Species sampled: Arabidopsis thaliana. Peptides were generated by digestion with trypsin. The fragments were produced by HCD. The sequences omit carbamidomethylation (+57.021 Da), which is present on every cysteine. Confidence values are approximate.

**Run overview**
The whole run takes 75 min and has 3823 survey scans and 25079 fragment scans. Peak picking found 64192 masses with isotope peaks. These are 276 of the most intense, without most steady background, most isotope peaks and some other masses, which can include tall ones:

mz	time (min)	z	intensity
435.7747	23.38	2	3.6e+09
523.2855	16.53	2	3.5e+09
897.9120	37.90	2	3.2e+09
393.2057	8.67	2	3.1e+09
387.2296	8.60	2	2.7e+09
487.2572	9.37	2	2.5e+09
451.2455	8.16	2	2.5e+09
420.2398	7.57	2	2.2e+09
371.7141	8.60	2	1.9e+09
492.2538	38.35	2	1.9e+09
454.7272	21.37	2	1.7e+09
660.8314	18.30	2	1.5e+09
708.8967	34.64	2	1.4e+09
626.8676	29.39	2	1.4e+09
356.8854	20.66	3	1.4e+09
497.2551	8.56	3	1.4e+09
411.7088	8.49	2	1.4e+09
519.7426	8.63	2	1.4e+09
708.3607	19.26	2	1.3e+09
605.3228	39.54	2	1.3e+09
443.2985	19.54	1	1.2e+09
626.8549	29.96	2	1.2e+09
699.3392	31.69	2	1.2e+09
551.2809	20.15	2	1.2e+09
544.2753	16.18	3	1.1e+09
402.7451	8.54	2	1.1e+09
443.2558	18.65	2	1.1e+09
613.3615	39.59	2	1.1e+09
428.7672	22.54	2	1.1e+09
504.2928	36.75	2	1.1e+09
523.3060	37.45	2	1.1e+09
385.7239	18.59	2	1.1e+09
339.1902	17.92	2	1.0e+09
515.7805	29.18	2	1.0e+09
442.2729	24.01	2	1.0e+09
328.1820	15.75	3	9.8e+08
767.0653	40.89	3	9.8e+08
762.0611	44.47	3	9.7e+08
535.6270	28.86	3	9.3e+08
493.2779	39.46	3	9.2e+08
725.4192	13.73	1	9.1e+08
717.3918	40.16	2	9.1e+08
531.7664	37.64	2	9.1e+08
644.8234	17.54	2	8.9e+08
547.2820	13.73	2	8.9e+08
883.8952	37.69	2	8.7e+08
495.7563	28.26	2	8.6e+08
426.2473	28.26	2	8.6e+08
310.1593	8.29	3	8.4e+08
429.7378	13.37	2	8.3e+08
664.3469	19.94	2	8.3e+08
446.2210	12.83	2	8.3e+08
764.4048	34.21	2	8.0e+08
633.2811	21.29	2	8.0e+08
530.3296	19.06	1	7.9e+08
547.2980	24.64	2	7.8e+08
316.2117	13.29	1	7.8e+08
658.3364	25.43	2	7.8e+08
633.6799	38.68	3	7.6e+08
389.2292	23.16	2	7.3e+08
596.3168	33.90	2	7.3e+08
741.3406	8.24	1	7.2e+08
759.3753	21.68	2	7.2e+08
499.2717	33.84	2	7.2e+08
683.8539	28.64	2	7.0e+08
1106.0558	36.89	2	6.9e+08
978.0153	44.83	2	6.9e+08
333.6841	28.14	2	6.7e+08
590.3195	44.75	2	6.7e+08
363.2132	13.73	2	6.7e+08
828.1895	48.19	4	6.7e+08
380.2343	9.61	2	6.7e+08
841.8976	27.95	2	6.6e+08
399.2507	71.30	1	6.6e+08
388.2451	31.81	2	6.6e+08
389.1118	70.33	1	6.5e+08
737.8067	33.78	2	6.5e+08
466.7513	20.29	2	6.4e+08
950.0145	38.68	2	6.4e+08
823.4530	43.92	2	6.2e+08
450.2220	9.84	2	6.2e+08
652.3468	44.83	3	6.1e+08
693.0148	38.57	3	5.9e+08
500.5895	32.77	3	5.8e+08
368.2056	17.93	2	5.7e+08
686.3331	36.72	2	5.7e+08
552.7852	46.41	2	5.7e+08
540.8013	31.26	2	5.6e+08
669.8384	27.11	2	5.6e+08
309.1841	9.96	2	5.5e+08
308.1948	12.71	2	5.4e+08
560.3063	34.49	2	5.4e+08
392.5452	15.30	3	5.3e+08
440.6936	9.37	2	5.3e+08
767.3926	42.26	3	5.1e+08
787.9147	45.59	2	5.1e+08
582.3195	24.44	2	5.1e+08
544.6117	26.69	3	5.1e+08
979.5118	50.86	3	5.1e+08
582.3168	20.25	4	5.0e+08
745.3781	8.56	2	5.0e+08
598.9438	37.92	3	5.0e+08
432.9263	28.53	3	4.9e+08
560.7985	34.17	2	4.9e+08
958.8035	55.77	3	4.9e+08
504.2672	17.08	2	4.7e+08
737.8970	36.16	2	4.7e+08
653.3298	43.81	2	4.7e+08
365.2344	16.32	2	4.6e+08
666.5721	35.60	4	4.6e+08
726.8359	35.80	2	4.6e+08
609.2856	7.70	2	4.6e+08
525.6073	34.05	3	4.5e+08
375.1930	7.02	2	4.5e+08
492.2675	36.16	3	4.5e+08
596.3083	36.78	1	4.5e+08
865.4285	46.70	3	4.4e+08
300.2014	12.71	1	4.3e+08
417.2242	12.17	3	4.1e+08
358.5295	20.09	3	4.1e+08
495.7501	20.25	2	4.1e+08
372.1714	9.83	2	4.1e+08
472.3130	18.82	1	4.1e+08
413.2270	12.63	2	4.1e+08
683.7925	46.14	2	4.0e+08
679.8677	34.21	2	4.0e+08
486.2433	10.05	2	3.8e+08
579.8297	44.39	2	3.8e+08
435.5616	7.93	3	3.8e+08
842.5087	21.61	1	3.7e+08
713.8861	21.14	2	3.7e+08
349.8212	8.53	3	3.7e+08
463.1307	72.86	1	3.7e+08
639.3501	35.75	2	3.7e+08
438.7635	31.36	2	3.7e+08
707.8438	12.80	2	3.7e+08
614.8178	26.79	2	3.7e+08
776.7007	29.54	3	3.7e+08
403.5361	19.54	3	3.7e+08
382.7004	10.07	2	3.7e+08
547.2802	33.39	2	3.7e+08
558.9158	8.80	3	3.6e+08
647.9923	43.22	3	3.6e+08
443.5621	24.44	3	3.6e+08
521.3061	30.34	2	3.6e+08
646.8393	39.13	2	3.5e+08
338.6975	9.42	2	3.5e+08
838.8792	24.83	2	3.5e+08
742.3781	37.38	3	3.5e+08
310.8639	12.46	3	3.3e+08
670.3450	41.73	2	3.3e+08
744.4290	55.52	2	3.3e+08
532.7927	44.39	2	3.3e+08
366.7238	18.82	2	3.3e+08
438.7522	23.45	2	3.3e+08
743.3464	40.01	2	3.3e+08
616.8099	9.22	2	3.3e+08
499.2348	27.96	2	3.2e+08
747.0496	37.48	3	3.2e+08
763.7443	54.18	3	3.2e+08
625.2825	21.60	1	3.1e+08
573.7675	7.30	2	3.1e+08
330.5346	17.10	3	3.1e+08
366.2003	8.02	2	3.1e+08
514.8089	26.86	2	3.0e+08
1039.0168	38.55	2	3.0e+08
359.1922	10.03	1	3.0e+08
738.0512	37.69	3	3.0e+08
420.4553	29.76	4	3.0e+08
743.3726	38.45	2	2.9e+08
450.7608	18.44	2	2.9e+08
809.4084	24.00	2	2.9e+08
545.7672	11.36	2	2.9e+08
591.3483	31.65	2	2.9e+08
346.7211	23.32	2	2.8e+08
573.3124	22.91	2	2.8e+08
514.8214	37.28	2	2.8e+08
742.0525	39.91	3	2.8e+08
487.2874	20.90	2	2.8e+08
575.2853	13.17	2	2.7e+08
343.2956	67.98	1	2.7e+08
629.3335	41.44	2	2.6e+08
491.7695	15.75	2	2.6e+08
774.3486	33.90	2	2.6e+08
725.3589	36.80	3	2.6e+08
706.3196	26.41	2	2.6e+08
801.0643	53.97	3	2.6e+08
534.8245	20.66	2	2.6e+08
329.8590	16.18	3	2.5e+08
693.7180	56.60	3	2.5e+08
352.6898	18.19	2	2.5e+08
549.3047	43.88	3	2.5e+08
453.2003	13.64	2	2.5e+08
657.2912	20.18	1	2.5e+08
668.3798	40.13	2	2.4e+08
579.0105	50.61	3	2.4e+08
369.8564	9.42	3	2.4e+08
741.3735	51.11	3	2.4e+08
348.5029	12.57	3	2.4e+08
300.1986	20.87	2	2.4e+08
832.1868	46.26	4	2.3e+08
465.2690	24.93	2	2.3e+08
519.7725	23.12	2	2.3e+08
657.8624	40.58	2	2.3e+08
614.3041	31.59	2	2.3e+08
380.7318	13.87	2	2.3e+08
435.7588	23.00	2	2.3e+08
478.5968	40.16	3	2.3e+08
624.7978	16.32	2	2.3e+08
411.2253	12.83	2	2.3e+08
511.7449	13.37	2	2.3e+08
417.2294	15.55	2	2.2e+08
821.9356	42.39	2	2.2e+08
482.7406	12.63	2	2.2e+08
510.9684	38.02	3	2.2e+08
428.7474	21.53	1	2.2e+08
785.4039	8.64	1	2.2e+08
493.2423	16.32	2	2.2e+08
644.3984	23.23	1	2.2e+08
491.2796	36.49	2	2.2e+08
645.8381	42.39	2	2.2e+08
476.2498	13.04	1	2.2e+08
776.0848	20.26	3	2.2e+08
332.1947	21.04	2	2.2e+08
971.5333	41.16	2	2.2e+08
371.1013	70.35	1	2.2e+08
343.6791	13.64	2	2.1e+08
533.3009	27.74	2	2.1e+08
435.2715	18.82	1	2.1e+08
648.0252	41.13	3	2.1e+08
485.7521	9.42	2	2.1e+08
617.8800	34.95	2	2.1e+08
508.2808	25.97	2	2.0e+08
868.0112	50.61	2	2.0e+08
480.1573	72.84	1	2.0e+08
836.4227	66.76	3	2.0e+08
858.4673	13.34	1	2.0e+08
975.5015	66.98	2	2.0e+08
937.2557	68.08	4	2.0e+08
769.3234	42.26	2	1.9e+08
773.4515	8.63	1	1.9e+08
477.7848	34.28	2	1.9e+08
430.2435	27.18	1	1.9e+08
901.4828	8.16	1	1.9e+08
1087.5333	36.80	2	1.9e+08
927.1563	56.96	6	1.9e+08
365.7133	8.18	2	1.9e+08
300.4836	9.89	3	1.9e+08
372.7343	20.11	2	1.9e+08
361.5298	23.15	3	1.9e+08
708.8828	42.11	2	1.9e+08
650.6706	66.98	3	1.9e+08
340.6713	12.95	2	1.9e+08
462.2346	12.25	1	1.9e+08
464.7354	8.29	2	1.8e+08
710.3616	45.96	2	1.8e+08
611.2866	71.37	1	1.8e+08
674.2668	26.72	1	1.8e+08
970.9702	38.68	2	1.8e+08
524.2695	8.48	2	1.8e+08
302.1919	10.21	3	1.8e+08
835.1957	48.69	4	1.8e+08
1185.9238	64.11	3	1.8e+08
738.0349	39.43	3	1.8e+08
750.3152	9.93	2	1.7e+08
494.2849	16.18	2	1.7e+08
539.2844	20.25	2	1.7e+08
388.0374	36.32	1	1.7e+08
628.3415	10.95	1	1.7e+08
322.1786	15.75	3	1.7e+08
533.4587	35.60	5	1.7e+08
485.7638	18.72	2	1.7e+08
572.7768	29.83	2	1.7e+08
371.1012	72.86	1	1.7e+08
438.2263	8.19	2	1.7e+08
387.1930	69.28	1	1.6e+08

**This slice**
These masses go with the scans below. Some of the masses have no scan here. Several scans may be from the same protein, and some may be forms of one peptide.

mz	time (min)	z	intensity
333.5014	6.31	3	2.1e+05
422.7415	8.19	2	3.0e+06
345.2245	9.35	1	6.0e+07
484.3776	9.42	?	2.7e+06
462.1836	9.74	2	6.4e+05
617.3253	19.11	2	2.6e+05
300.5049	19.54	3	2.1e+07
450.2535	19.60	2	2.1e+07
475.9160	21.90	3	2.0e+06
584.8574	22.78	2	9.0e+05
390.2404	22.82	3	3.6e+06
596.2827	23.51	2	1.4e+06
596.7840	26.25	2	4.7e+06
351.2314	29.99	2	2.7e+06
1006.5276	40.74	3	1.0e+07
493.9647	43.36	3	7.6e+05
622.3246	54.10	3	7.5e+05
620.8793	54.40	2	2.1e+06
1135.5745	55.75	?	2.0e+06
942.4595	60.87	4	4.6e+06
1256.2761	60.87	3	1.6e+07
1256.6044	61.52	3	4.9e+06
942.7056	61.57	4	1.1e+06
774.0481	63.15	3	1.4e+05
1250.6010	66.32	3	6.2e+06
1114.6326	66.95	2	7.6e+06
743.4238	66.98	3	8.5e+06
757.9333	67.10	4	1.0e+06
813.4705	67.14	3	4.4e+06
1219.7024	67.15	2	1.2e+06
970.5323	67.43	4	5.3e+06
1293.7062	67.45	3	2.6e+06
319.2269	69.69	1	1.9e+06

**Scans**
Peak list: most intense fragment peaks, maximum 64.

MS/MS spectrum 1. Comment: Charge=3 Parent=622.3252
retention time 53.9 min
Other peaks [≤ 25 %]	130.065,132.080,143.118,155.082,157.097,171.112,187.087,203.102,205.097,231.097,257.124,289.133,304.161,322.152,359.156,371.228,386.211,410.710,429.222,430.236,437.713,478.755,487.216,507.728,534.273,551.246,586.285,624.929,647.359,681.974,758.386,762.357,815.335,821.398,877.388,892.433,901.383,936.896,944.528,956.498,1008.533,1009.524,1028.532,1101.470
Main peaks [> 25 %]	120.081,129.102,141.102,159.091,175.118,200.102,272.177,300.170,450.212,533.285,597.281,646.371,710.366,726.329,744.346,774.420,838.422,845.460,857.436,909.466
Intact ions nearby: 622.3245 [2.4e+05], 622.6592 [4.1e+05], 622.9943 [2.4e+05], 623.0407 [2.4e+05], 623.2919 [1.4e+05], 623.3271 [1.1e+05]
Candidate: TEQQVSALVAQIFQM(ox)R (0.99)
Explained peaks: imm(F) 120.08, int VA-CO 143.12, int VA 171.11, y1 175.12, int AQ 200.10, a2 203.10, b2 231.10, int QQ 257.12, y2 322.15, b3 359.16, int VSAL 371.23, y3-CH4SO 386.21, y3 450.21, b4 487.22, y4-CH4SO 533.29, b5 586.29, y4 597.28, y5 710.37, b7-H2O 726.33, b7 744.35, y6-CH4SO 774.42, y6-NH3 821.40, y6 838.42, y7-CH4SO 845.46, b8 857.44, y7-NH3 892.43, y7 909.47, y8-CH4SO 944.53, b9 956.50, y8 1008.53, b10-H2O 1009.52

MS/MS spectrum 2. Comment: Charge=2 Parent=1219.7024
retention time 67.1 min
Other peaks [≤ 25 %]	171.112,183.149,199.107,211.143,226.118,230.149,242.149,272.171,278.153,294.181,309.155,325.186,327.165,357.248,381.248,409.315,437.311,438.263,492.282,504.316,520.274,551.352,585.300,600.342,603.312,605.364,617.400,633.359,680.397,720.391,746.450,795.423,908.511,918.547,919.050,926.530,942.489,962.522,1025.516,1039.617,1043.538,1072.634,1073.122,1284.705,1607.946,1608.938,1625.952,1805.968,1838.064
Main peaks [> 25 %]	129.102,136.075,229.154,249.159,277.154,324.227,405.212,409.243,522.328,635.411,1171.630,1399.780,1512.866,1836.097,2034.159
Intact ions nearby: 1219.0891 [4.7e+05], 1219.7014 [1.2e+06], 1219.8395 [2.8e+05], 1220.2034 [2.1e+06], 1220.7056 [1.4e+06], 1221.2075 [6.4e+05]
Candidate: YIQPTPILLPINILEDFTKPL (0.98)
Explained peaks: imm(Y) 136.08, int PT-CO 171.11, int PT 199.11, y2-H2O 211.14, int QP 226.12, y2 229.15, int TK 230.15, int IQ 242.15, a2 249.16, b2 277.15, int QPT-H2O 309.16, int PIL 324.23, int PIN 325.19, int QPT 327.17, y3 357.25, b3 405.21, int PTPI 409.24, int PILL 437.31, int PTPIL 522.33, int PINIL 551.35, b5-H2O 585.30, b5 603.31, y5 605.36, int PTPILL 635.41, int PINILE 680.40, y6 720.39, y16^2 918.55, y16^2 iso1 919.05, b8 926.53, y8 962.52, b9 1039.62, y10-H2O 1171.63, y12 1399.78, y13 1512.87, y14-H2O 1607.95, y14-H2O iso1 1608.94, y14 1625.95, y16 1836.10

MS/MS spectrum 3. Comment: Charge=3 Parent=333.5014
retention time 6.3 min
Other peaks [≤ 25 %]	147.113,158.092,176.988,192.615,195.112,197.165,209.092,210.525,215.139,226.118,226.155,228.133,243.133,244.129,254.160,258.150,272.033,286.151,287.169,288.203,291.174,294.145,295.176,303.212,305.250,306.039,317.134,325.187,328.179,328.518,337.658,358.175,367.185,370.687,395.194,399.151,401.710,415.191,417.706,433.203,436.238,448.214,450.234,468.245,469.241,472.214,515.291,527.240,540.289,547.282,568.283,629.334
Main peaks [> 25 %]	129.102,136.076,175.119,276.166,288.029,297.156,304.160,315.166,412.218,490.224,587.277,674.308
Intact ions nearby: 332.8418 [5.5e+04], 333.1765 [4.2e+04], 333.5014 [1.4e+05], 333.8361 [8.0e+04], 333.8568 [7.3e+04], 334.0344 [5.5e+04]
Candidate: DKAPPGEER (0.99)
Explained peaks: y1-NH3 158.09, y1 175.12, b2-H2O 226.12, b2 244.13, y2-H2O 286.15, a3 287.17, y5^2 294.15, b3-H2O 297.16, y2 304.16, b3 315.17, b4-NH3 395.19, b4 412.22, y3-H2O 415.19, y3 433.20, y4-H2O 472.21, y4 490.22, y5 587.28

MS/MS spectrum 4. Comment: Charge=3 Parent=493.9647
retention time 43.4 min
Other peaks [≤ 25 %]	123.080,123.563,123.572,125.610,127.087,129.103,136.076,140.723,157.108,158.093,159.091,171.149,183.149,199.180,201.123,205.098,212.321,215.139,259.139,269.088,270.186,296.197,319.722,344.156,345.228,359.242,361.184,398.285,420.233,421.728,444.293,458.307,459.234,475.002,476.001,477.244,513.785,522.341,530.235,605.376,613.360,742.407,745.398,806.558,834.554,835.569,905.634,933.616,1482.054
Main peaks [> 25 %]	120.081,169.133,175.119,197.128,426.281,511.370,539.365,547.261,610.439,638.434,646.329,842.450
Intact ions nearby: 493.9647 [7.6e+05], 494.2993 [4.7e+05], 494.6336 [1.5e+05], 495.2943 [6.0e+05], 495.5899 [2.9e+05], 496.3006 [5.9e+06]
Candidate: RGVLLVPVVWGER (0.99)
Explained peaks: y1-H2O 157.11, y1-NH3 158.09, imm(W) 159.09, int VP-CO 169.13, y1 175.12, int VP 197.13, b5^2 270.19, int VPV 296.20, b6^2 319.72, y3-NH3 344.16, b7-H2O^2 359.24, y3 361.18, a4 398.29, y7^2 421.73, b4 426.28, b9-H2O^2 458.31, a5 511.37, b5-NH3 522.34, y4-NH3 530.24, b5 539.37, y4 547.26, a6 610.44, b6 638.43, y5 646.33, y6 745.40, a8 806.56, b8 834.55, y7 842.45, b9 933.62

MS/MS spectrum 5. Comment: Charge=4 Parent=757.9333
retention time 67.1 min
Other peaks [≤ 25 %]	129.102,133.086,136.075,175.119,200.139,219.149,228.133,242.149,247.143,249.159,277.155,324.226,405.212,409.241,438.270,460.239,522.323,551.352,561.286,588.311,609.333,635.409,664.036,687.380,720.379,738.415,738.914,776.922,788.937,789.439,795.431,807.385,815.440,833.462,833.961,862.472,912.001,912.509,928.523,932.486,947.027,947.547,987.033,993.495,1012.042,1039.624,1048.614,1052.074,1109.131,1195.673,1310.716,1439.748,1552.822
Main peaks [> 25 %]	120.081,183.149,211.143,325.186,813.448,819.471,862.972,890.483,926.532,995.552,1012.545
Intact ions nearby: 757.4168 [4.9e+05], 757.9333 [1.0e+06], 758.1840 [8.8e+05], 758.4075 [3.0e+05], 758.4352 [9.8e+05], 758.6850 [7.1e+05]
Relative to scan 2, this peptide measures about 590.31 Da heavier. Shared peaks include scan 2's b2, b3, b8 and b9. Moved by the same mass: that scan's y2 to 819.47 (y7 here), y5 to 1195.67 (y10 here), y6 to 1310.72 (y11 here), y8 to 1552.82 (y13 here).
Candidate: YIQPTPILLPINILEDFTKPLSLSFR (0.99)
Explained peaks: imm(F) 120.08, imm(Y) 136.08, y1 175.12, int PI-CO 183.15, int IN-CO 200.14, int PI 211.14, int IN 228.13, int IQ 242.15, a2 249.16, b2 277.16, int PIL 324.23, int PIN 325.19, b3 405.21, int PTPI 409.24, int LPIN 438.27, int PINIL 551.35, y5 609.33, int PTPILL 635.41, y17^3 664.04, y12^2 720.38, y13^2 776.92, b7-H2O 795.43, b7 813.45, y7 819.47, y14^2 833.46, y14^2 iso1 833.96, y15^2 890.48, b8 926.53, y16^2 947.03, y17-NH3^2 987.03, y17^2 995.55, b9 1039.62, y9 1048.61, y10 1195.67, y11 1310.72, y12 1439.75, y13 1552.82

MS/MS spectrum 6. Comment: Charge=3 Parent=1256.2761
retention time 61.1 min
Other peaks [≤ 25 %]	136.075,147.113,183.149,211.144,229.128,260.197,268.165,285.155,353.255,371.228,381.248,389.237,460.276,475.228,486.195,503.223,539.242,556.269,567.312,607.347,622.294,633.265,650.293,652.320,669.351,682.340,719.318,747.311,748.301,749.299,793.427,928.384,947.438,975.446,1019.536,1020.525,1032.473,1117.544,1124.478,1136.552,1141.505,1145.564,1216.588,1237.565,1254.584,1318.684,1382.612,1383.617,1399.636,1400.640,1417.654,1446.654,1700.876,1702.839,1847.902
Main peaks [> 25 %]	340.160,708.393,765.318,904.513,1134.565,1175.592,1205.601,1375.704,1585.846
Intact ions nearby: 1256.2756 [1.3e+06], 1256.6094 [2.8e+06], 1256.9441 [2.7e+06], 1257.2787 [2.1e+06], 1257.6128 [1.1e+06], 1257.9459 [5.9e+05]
Candidate: INGLDGVGEGNDLYPGGQYFDPLGLADDPVTFAELK (0.99)
Explained peaks: imm(Y) 136.08, y1 147.11, int PL-CO 183.15, int PL 211.14, y2 260.20, int PLG 268.17, b3 285.16, int PGGQ 340.16, y3-H2O 371.23, int PLGL 381.25, y3 389.24, y4 460.28, int PGGQY 503.22, int PLGLAD 567.31, y5 607.35, int PGGQYF 650.29, b7-NH3 652.32, b7 669.35, y6 708.39, y15^2 793.43, y8 904.51, y9 1019.54, y10-NH3 1117.54, b12-NH3 1124.48, y10 1134.57, b12 1141.51, y22^2 1175.59, y11 1205.60, b13-NH3 1237.57, b13 1254.58, y12 1318.68, y13 1375.70, b14-H2O 1399.64, b14-NH3 1400.64, b14 1417.65, y15 1585.85, y16 1700.88

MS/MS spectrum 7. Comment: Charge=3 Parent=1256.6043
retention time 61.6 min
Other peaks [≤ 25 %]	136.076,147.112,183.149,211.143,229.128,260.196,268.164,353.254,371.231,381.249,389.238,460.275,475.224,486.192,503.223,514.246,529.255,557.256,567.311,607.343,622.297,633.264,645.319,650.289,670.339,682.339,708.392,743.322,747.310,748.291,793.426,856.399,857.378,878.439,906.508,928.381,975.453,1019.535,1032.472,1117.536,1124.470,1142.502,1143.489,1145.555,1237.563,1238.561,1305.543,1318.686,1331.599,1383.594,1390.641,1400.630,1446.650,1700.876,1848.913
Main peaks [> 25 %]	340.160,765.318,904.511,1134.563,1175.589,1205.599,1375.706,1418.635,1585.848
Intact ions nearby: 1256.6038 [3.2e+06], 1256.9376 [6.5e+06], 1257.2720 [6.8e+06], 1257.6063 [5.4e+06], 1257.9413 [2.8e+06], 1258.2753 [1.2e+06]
Compared with scan 6, this peptide measures about 0.98 Da heavier. The peaks in common include that scan's y10, y11, y12, y13, y15, y15^2, y16 and y22^2. Moved by the same mass: that scan's b7 to 670.34, b12 to 1142.50, b14 to 1418.64.
Candidate: IN(deam)GLDGVGEGNDLYPGGQYFDPLGLADDPVTFAELK (0.90)
Explained peaks: imm(Y) 136.08, y1 147.11, int PL-CO 183.15, int PL 211.14, y2 260.20, int PLG 268.16, int PGGQ 340.16, y3-H2O 371.23, int PLGL 381.25, y3 389.24, y4 460.28, int PGGQY 503.22, b5 514.25, int PLGLAD 567.31, y5 607.34, int PVTFAE 645.32, int PGGQYF 650.29, b7 670.34, y6 708.39, y15^2 793.43, b9 856.40, y8 904.51, y9 1019.54, y10-NH3 1117.54, b12-H2O 1124.47, y10 1134.56, b12 1142.50, y22^2 1175.59, y11 1205.60, b13-H2O 1237.56, b13-NH3 1238.56, y12 1318.69, y13 1375.71, a14 1390.64, b14-H2O 1400.63, b14 1418.64, y15 1585.85, y16 1700.88

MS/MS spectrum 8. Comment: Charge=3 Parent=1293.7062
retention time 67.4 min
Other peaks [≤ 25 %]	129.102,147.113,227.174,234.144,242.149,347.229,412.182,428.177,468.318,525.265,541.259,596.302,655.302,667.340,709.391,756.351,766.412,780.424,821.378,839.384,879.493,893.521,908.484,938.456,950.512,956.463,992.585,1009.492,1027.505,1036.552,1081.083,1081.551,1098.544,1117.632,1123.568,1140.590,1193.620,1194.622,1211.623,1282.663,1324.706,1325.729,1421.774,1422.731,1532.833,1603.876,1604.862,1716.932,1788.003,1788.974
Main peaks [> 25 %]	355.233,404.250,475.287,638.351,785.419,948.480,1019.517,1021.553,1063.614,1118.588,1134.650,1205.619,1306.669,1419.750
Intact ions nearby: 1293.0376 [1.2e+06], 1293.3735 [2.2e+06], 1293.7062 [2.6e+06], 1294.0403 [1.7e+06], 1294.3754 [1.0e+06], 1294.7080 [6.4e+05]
Candidate: IIQLPQGELAAPTNDINTTVALALLTSVAYFYAGLSK as its M+2 isotope (0.98)
Explained peaks: y1-H2O 129.10, y1 147.11, b2 227.17, y2 234.14, int IQ 242.15, y3 347.23, b3 355.23, y4 404.25, int PQGE 412.18, int PTND 428.18, b4 468.32, y5 475.29, int PQGEL 525.27, int PTNDI 541.26, int PQGELA 596.30, y6 638.35, int PTNDIN 655.30, y7 785.42, b8 879.49, y8 948.48, b9 992.59, y9 1019.52, b10 1063.61, b11-NH3 1117.63, y10 1118.59, b11 1134.65, y11 1205.62, y12 1306.67, y13 1419.75, y14 1532.83, y15 1603.88, y17 1788.00

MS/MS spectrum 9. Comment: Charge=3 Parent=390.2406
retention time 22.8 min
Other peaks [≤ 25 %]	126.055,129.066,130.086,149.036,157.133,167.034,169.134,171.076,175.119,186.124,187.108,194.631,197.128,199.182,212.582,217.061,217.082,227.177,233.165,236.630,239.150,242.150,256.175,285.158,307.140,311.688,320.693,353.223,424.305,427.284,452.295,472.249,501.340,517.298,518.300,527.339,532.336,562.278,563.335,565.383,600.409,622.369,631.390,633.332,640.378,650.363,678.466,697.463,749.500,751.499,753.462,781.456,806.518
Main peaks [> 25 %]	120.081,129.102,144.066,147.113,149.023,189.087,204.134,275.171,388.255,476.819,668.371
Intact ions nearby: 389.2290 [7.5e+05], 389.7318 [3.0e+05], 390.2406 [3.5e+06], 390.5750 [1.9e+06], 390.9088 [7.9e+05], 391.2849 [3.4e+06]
Candidate: DTVRPVILAGK (0.99)
Explained peaks: int AG 129.07, y1-H2O 129.10, y1-NH3 130.09, y1 147.11, int PV-CO 169.13, y2-H2O 186.12, y2-NH3 187.11, a2 189.09, y4^2 194.63, int PV 197.13, int IL-CO 199.18, y2 204.13, b2 217.08, int IL 227.18, b4^2 236.63, int LAG 242.15, int VR 256.18, y3 275.17, b5^2 285.16, y4 388.26, y8^2 427.28, int VRPV 452.30, b4 472.25, y9^2 476.82, y5 501.34, y10^2 527.34, y6 600.41, a6 640.38, b6-H2O 650.36, b6 668.37, y7 697.46, a7 753.46, b7 781.46

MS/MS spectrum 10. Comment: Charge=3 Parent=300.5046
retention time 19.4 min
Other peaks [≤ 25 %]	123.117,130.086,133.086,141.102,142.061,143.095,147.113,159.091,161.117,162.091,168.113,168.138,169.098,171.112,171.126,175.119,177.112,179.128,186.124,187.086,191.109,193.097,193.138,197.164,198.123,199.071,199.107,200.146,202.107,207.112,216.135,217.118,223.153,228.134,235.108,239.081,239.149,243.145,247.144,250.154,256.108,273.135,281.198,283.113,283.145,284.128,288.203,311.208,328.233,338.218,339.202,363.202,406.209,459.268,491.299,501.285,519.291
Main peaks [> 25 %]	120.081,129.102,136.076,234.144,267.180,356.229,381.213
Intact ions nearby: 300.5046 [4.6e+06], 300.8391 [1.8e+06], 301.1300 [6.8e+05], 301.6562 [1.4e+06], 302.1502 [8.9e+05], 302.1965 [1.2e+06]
Candidate: KGLGYFSK (0.99)
Explained peaks: imm(F) 120.08, y1-H2O 129.10, y1-NH3 130.09, imm(Y) 136.08, b3-H2O^2 141.10, y1 147.11, b2-H2O 168.11, b2-NH3 169.10, int GL 171.11, b2 186.12, y3^2 191.11, int FS-CO 207.11, y2-H2O 216.14, y2-NH3 217.12, int GLG 228.13, y2 234.14, int FS 235.11, b3-H2O 281.20, a4 328.23, b4-H2O 338.22, b4-NH3 339.20, b4 356.23, y3-H2O 363.20, y3 381.21, a5 491.30, b5-H2O 501.29, b5 519.29

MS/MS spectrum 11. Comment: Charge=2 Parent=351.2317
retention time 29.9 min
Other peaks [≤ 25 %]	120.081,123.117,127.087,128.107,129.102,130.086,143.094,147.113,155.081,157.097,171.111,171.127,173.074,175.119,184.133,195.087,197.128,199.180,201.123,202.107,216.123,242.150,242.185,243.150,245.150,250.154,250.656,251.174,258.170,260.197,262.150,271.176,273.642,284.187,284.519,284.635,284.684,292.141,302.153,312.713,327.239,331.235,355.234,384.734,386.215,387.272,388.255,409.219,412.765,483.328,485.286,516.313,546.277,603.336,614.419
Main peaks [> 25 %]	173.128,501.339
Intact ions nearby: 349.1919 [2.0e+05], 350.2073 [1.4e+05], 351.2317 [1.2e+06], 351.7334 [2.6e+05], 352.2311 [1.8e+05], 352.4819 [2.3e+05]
Candidate: SLLGALK (0.25) / SLLGAIK (0.25) / SILGALK (0.25) / SILGAIK (0.25)
Explained peaks for the first candidate: y1-H2O 129.10, y1-NH3 130.09, y1 147.11, int LG 171.11, a2 173.13, b2 201.12, int LGA 242.15, y2-H2O 242.19, y5^2 251.17, y2 260.20, y3 331.24, int LLGA 355.23, y4 388.26, y5 501.34, y6 614.42

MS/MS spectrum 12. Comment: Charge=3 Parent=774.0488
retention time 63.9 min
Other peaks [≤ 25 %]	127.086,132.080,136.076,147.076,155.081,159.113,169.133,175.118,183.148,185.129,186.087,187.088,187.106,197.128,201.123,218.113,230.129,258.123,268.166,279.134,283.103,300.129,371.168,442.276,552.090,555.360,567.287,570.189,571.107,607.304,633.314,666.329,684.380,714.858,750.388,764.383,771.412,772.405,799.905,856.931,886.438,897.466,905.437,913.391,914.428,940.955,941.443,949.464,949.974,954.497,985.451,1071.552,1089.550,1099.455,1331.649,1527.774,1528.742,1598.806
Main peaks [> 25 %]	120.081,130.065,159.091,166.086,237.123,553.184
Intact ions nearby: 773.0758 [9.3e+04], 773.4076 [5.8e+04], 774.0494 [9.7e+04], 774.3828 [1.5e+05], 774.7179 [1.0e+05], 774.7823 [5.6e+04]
Candidate: GPLENLLDHLDNPVANNAWAF (0.85) / GPLENLLDLHDNPVANNAWAF (0.15)
Explained peaks for the first candidate: imm(F) 120.08, a2 127.09, b2 155.08, imm(W) 159.09, y1 166.09, int PV-CO 169.13, int AN 186.09, int PV 197.13, int AW-CO 230.13, y2 237.12, int AW 258.12, b3 268.17, int ANN 300.13, int ANNA 371.17, int PVANNA 567.29, b6-NH3 607.30, b12^2 666.33, b13^2 714.86, b14^2 764.38, b15^2 799.91, b16^2 856.93, y16^2 905.44, b18-NH3^2 940.96, b18^2 949.46, b12 1331.65, b14 1527.77, b15 1598.81

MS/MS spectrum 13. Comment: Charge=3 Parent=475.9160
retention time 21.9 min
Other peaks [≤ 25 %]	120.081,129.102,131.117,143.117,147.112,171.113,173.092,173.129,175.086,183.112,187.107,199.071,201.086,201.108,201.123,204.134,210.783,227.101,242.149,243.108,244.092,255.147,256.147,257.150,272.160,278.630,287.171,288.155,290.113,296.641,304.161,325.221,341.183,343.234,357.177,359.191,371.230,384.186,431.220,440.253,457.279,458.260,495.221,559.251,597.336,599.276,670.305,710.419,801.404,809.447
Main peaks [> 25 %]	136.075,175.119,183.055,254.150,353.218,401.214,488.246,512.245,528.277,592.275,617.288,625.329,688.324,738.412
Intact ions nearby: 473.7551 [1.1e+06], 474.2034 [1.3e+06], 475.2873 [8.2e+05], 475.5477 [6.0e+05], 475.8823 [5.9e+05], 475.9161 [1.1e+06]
Candidate: ERPELLAESPER (0.98)
Explained peaks: int AE-CO 173.09, y1 175.12, int AE 201.09, y3^2 201.11, int PE 227.10, y2 304.16, y3-NH3 384.19, y3 401.21, y4 488.25, b4-NH3 495.22, b4 512.25, a5 597.34, y5-H2O 599.28, y5 617.29, b5 625.33, y6 688.32, a6 710.42, b6 738.41, y7 801.40, b7 809.45

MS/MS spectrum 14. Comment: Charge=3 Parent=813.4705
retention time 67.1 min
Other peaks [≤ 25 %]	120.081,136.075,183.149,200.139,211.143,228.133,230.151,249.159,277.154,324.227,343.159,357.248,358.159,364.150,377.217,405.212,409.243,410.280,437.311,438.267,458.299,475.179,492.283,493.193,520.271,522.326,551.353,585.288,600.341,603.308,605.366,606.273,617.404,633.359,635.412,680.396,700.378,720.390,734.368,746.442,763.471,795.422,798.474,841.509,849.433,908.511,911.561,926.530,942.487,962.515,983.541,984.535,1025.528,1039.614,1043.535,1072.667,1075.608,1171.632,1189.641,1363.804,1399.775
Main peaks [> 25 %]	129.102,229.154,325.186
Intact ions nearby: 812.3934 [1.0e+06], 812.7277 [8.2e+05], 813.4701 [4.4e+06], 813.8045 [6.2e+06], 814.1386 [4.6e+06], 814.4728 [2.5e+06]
The same neutral mass as scan 2, at another charge and at about the same time. Recurring here: that scan's b8, b9, y2, y3, y5, y6, y8 and y12.
Candidate: YIQPTPILLPINILEDFTKPL (0.99)
Explained peaks: imm(F) 120.08, imm(Y) 136.08, int IN-CO 200.14, y2-H2O 211.14, int IN 228.13, y2 229.15, int TK 230.15, a2 249.16, b2 277.15, int PIL 324.23, int PIN 325.19, y3 357.25, int LED 358.16, int DFT 364.15, a3 377.22, b3 405.21, int PTPI 409.24, int PILL 437.31, int LPIN 438.27, y4 458.30, int EDFT 493.19, int PTPIL 522.33, int PINIL 551.35, b5 603.31, y5 605.37, int PTPILL 635.41, int PINILE 680.40, y6 720.39, y7 849.43, b8 926.53, y8 962.52, b9 1039.61, y9 1075.61, y10-H2O 1171.63, y10 1189.64, b12 1363.80, y12 1399.78

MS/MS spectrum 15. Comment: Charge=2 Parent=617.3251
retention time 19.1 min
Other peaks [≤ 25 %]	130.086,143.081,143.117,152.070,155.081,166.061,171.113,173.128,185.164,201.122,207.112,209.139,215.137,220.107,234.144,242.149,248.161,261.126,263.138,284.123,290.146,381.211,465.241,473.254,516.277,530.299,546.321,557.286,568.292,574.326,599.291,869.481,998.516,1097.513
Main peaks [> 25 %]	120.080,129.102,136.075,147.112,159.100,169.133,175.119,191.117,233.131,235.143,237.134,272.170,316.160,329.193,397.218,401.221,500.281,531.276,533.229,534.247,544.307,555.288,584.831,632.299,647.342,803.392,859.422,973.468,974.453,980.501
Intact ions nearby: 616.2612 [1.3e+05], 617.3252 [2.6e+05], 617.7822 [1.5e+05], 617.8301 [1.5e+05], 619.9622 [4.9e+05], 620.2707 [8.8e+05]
Candidate: GEGKKAVDCLR as its M+1 isotope (0.30)
Explained peaks: y1 175.12, b5 500.28

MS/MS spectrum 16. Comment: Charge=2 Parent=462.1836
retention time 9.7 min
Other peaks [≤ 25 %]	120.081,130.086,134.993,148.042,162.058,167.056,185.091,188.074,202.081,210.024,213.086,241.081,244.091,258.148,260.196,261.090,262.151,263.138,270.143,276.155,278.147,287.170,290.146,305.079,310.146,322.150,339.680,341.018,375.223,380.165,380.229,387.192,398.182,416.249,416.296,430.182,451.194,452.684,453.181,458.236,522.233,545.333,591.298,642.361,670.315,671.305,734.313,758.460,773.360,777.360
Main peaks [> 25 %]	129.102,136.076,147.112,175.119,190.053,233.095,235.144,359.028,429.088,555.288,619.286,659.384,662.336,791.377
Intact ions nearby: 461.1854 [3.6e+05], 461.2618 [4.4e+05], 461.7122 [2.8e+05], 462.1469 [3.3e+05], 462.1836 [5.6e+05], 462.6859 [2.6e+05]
Candidate: (ac)-M(ox)DPAEM(ox)R (0.99)
Explained peaks: a1 162.06, y1 175.12, b1 190.05, b2-CH4SO 241.08, y5-CH4SO^2 278.15, b2 305.08, y5^2 310.15, y2 322.15, precursor-CH4SO^2 430.18, y3 451.19, precursor-H2O^2 453.18, y4-CH4SO 458.24, y4 522.23, y5-CH4SO 555.29, y5 619.29, y6-CH4SO 670.32, y6 734.31

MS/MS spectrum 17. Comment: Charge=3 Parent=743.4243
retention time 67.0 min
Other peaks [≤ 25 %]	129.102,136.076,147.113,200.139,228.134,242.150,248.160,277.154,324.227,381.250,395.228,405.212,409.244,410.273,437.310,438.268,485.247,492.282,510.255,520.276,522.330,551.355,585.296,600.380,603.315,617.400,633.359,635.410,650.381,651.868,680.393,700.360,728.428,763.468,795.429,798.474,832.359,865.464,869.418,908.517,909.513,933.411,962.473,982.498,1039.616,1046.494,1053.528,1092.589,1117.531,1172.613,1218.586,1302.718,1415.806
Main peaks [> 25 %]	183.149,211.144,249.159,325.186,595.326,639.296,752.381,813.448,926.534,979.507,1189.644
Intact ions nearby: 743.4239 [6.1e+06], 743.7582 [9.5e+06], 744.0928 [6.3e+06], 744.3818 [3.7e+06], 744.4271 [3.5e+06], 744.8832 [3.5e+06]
Compared with scan 14, the neutral mass is about 210.14 Da lighter. Recurring here: scan 14's b2, b3, b5, b8 and b9. Shifted by that mass: that scan's y3 to 147.11 (y1 here), y4 to 248.16 (y2 here), y5 to 395.23 (y3 here), y6 to 510.26 (y4 here), y7 to 639.30 (y5 here).
Candidate: YIQPTPILLPINILEDFTK (0.99)
Explained peaks: y1-H2O 129.10, imm(Y) 136.08, y1 147.11, int PI-CO 183.15, int IN-CO 200.14, int PI 211.14, int IN 228.13, int IQ 242.15, y2 248.16, a2 249.16, b2 277.15, int PIL 324.23, int PIN 325.19, y3 395.23, b3 405.21, int PTPI 409.24, int PILL 437.31, int LPIN 438.27, y4 510.26, int PTPIL 522.33, int PINIL 551.36, b5-H2O 585.30, y10^2 595.33, b5 603.32, int PTPILL 635.41, y5 639.30, y11^2 651.87, int PINILE 680.39, b6 700.36, y6 752.38, b7 813.45, y7 865.46, b8-H2O 908.52, b8-NH3 909.51, b8 926.53, y8-NH3 962.47, y8 979.51, b9 1039.62, y9 1092.59, y10-NH3 1172.61, y10 1189.64, y11 1302.72, y12 1415.81

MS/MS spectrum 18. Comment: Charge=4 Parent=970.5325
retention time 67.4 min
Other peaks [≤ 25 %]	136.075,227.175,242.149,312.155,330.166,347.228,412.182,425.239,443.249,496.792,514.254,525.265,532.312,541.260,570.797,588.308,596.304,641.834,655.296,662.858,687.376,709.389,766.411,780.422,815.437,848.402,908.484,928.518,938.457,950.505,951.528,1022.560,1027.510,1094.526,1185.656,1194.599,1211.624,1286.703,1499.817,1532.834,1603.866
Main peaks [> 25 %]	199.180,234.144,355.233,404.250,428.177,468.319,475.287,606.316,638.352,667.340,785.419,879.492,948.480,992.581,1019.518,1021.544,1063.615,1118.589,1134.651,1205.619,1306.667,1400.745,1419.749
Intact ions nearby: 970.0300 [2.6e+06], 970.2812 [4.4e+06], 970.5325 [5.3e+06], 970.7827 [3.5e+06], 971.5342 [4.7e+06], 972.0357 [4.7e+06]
Candidate: IIQLPQGELAAPTNDINTTVALALLTSVAYFYAGLSK as its M+2 isotope (0.98)
Explained peaks: imm(Y) 136.08, a2 199.18, b2 227.18, y2 234.14, int IQ 242.15, y3 347.23, b3 355.23, y4 404.25, int PQGE 412.18, int PTND 428.18, b4 468.32, y5 475.29, int PQGEL 525.27, int PTNDI 541.26, int PQGELA 596.30, y6 638.35, y7 785.42, b8 879.49, y8 948.48, b9 992.58, y9 1019.52, b10 1063.62, y10 1118.59, b11 1134.65, y11 1205.62, y12 1306.67, y13 1419.75, y29^2 1499.82, y14 1532.83, y15 1603.87

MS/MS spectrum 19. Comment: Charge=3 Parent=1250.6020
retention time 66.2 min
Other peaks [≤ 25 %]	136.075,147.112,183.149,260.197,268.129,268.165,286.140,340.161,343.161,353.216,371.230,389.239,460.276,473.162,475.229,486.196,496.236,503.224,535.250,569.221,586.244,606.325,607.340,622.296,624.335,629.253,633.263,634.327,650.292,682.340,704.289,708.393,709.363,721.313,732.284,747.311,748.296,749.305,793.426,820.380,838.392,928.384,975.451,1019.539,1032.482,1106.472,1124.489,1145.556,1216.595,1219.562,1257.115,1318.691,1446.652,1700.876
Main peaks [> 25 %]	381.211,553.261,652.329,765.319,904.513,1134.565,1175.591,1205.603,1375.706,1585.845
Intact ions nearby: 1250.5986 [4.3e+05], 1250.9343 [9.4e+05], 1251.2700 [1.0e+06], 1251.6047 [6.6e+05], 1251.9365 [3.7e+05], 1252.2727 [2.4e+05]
Compared with scan 6, this peptide measures about 17.02 Da lighter. Shared peaks include that scan's y10, y11, y12, y13, y15, y15^2, y16 and y22^2. Shifted by that mass: that scan's b3 to 268.13, b7 to 652.33, b12 to 1124.49.
Candidate: IN(-nh3)GLDGVGEGNDLYPGGQYFDPLGLADDPVTFAELK (0.70)
Explained peaks: imm(Y) 136.08, y1 147.11, y2 260.20, b3 268.13, int PLG 268.17, int GLD 286.14, int PGGQ 340.16, int NDL 343.16, a4 353.22, y3-H2O 371.23, b4 381.21, y3 389.24, y4 460.28, b5 496.24, int PGGQY 503.22, b6-H2O 535.25, b6 553.26, y5 607.34, a7 624.34, int PGGQYF 650.29, b7 652.33, y6 708.39, y15^2 793.43, b9-H2O 820.38, b9 838.39, y8 904.51, y9 1019.54, b12-H2O 1106.47, b12 1124.49, y10 1134.57, y22^2 1175.59, y11 1205.60, b13-H2O 1219.56, y23^2 1257.12, y12 1318.69, y13 1375.71, y15 1585.85, y16 1700.88

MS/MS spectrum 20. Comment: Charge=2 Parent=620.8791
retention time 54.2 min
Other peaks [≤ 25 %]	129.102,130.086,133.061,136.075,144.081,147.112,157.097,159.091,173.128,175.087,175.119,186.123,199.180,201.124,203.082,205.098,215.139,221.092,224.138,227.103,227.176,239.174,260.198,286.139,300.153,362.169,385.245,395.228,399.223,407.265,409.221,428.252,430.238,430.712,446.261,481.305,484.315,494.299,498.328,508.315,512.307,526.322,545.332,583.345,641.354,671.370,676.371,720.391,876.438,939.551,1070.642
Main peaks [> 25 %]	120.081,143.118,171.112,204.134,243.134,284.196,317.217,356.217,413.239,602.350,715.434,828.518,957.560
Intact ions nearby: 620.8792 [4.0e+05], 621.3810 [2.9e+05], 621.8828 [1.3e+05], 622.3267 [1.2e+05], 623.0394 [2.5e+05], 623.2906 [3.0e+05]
Candidate: GILELIGVEIGK (0.99)
Explained peaks: y1-H2O 129.10, y1-NH3 130.09, a2 143.12, y1 147.11, int GV 157.10, b2 171.11, y2-H2O 186.12, int IL-CO 199.18, y2 204.13, int LE-CO 215.14, int IL 227.18, int LE 243.13, b3 284.20, int GVE 286.14, int EIG 300.15, y3 317.22, int ILE 356.22, a4 385.25, b4-H2O 395.23, int IGVE 399.22, b4 413.24, y4-H2O 428.25, y4 446.26, a5 498.33, b5-H2O 508.32, b5 526.32, y5 545.33, y6 602.35, y7 715.43, y8 828.52, y9-H2O 939.55, y9 957.56, y10 1070.64

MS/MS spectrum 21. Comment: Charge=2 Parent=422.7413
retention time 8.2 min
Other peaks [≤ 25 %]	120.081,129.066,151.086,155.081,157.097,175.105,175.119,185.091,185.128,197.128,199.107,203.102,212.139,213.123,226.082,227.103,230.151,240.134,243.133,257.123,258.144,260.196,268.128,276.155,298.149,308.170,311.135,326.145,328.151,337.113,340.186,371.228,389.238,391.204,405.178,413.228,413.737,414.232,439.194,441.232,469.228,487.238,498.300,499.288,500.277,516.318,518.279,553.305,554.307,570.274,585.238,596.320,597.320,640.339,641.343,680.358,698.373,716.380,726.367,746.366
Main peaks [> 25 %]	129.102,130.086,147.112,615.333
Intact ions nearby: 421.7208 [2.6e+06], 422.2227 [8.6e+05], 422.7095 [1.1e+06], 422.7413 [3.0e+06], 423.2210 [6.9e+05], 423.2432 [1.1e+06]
Candidate: KTPEIEK (0.99)
Explained peaks: y1-H2O 129.10, y1-NH3 130.09, y1 147.11, int TP 199.11, b2-H2O 212.14, b2-NH3 213.12, int PE 227.10, b2 230.15, int EI 243.13, y2-H2O 258.14, y2 276.16, y5^2 308.17, int TPE 328.15, int PEI 340.19, y3-H2O 371.23, y3 389.24, precursor-H2O^2 413.74, precursor-NH3^2 414.23, int TPEI 441.23, int PEIE 469.23, y4 518.28, y5-H2O 597.32, y5 615.33, b6-H2O 680.36, b6 698.37, y6 716.38

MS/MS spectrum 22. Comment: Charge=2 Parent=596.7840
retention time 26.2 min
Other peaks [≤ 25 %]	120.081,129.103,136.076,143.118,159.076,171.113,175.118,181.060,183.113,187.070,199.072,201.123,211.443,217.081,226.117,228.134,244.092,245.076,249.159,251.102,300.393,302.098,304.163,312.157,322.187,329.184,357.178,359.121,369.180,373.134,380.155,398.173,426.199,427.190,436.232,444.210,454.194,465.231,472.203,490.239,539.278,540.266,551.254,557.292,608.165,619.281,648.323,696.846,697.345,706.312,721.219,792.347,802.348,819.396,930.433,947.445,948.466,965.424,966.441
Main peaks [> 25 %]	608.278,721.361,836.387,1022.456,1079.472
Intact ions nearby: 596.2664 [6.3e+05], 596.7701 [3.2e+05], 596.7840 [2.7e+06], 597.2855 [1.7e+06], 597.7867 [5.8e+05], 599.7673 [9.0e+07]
Candidate: LGGEDIGDNFR (0.99)
Explained peaks: imm(F) 120.08, a2 143.12, int GE-CO 159.08, b2 171.11, y1 175.12, int GE 187.07, int ED-CO 217.08, b3 228.13, int GGE 244.09, int ED 245.08, int GED 302.10, y2 322.19, a4 329.18, b4 357.18, int GGED 359.12, y3 436.23, a5 444.21, b5-H2O 454.19, b5 472.20, y4 551.25, y5 608.28, y6 721.36, y7 836.39, y8 965.42, y9 1022.46, y10 1079.47

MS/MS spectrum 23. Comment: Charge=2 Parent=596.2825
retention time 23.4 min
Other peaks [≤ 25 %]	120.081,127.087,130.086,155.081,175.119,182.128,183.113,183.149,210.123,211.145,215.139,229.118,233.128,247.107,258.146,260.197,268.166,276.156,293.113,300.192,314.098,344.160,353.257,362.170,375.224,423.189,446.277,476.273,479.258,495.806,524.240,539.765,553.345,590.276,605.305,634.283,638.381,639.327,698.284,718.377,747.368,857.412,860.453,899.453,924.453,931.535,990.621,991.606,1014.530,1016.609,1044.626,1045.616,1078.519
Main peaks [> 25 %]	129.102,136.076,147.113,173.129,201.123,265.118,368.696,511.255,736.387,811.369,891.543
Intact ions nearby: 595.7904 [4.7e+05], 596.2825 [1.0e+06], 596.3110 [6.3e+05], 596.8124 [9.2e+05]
Candidate: EYYPYTVEK (0.99)
Explained peaks: y1-H2O 129.10, y1-NH3 130.09, imm(Y) 136.08, y1 147.11, y2-H2O 258.15, a2 265.12, y2 276.16, b2 293.11, int PYT-H2O 344.16, int PYT 362.17, y6^2 368.70, y3 375.22, y4 476.27, b5-H2O 698.28, y6-H2O 718.38, y6 736.39, y7 899.45
Looks chimeric with: IGPLLM(ox)QM(ox)EK (2+, m/z 596.31): b3 268.17, y3 423.19, y6 811.37, y7 924.45, y9 1078.52

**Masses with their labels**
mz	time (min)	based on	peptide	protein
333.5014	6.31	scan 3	DKAPPGEER	Uncharacterized protein At2g36145 (Q67XT7)
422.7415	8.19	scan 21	KTPEIEK	LPA1
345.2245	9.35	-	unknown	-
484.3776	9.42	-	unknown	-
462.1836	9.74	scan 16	(ac)-M(ox)DPAEM(ox)R	OEP163
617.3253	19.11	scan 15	GEGKKAVDCLR as its M+1 isotope (only a guess)	LPA1, if the peptide is right
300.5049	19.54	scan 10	KGLGYFSK	atpI
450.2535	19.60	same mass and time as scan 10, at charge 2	KGLGYFSK	atpI
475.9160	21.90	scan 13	ERPELLAESPER	FFC
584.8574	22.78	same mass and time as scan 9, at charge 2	DTVRPVILAGK	LPA1
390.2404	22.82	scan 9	DTVRPVILAGK	LPA1
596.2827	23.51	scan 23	EYYPYTVEK	OEP163
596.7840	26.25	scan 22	LGGEDIGDNFR	LPA1
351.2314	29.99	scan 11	SLLGALK (I or L uncertain)	Uncharacterized protein At2g36145 (Q67XT7)
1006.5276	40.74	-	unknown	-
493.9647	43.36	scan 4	RGVLLVPVVWGER	LPA1
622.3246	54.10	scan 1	TEQQVSALVAQIFQM(ox)R	FFC
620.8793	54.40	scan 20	GILELIGVEIGK	OHP1
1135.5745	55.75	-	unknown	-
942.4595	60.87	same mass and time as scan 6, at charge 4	INGLDGVGEGNDLYPGGQYFDPLGLADDPVTFAELK	LHCB3
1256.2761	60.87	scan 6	INGLDGVGEGNDLYPGGQYFDPLGLADDPVTFAELK	LHCB3
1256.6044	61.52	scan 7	IN(deam)GLDGVGEGNDLYPGGQYFDPLGLADDPVTFAELK	LHCB3
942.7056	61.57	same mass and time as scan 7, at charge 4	IN(deam)GLDGVGEGNDLYPGGQYFDPLGLADDPVTFAELK	LHCB3
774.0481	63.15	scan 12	GPLENLLDHLDNPVANNAWAF	LHCB3
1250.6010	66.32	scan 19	IN(-nh3)GLDGVGEGNDLYPGGQYFDPLGLADDPVTFAELK (uncertain)	LHCB3, if the peptide is right
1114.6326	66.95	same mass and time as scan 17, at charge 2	YIQPTPILLPINILEDFTK	atpI
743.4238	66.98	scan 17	YIQPTPILLPINILEDFTK	atpI
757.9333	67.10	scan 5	YIQPTPILLPINILEDFTKPLSLSFR	atpI
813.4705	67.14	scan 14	YIQPTPILLPINILEDFTKPL	atpI
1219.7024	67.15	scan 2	YIQPTPILLPINILEDFTKPL	atpI
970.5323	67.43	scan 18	IIQLPQGELAAPTNDINTTVALALLTSVAYFYAGLSK as its M+2 isotope	atpI
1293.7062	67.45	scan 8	IIQLPQGELAAPTNDINTTVALALLTSVAYFYAGLSK as its M+2 isotope	atpI
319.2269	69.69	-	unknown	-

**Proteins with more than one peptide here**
- Scans 1 and 13: 2 peptides of Signal recognition particle subunit SRP54, chloroplastic (FFC, P37107). These scans cover residues 462-473 and 484-499 of its 564 residues.
- Scans 2, 5, 8, 10, 14, 17 and 18: 5 peptides of ATP synthase subunit a, chloroplastic (atpI, P56758). These scans cover residues 121-191 of its 249 residues.
- Scans 3 and 11: 2 peptides of Uncharacterized protein At2g36145 (At2g36145, Q67XT7). These scans cover residues 162-170 and 174-180 of its 189 residues.
- Scans 4, 9, 21 and 22: 4 peptides of Protein LOW PSII ACCUMULATION 1, chloroplastic (LPA1, Q9SRY4). These scans cover residues 173-183, 296-306 and 327-346 of its 453 residues. Scan 15 may belong here too.
- Scans 6, 7 and 12: 2 peptides of Chlorophyll a-b binding protein 3, chloroplastic (LHCB3, Q9S7M0). These scans cover residues 175-210 and 237-257 of its 265 residues. Scan 19 may belong here too.
- Scans 16 and 23: 2 peptides of Outer envelope pore protein 16-3, chloroplastic/mitochondrial (OEP163, O48528). These scans cover residues 1-7 and 145-153 of its 159 residues.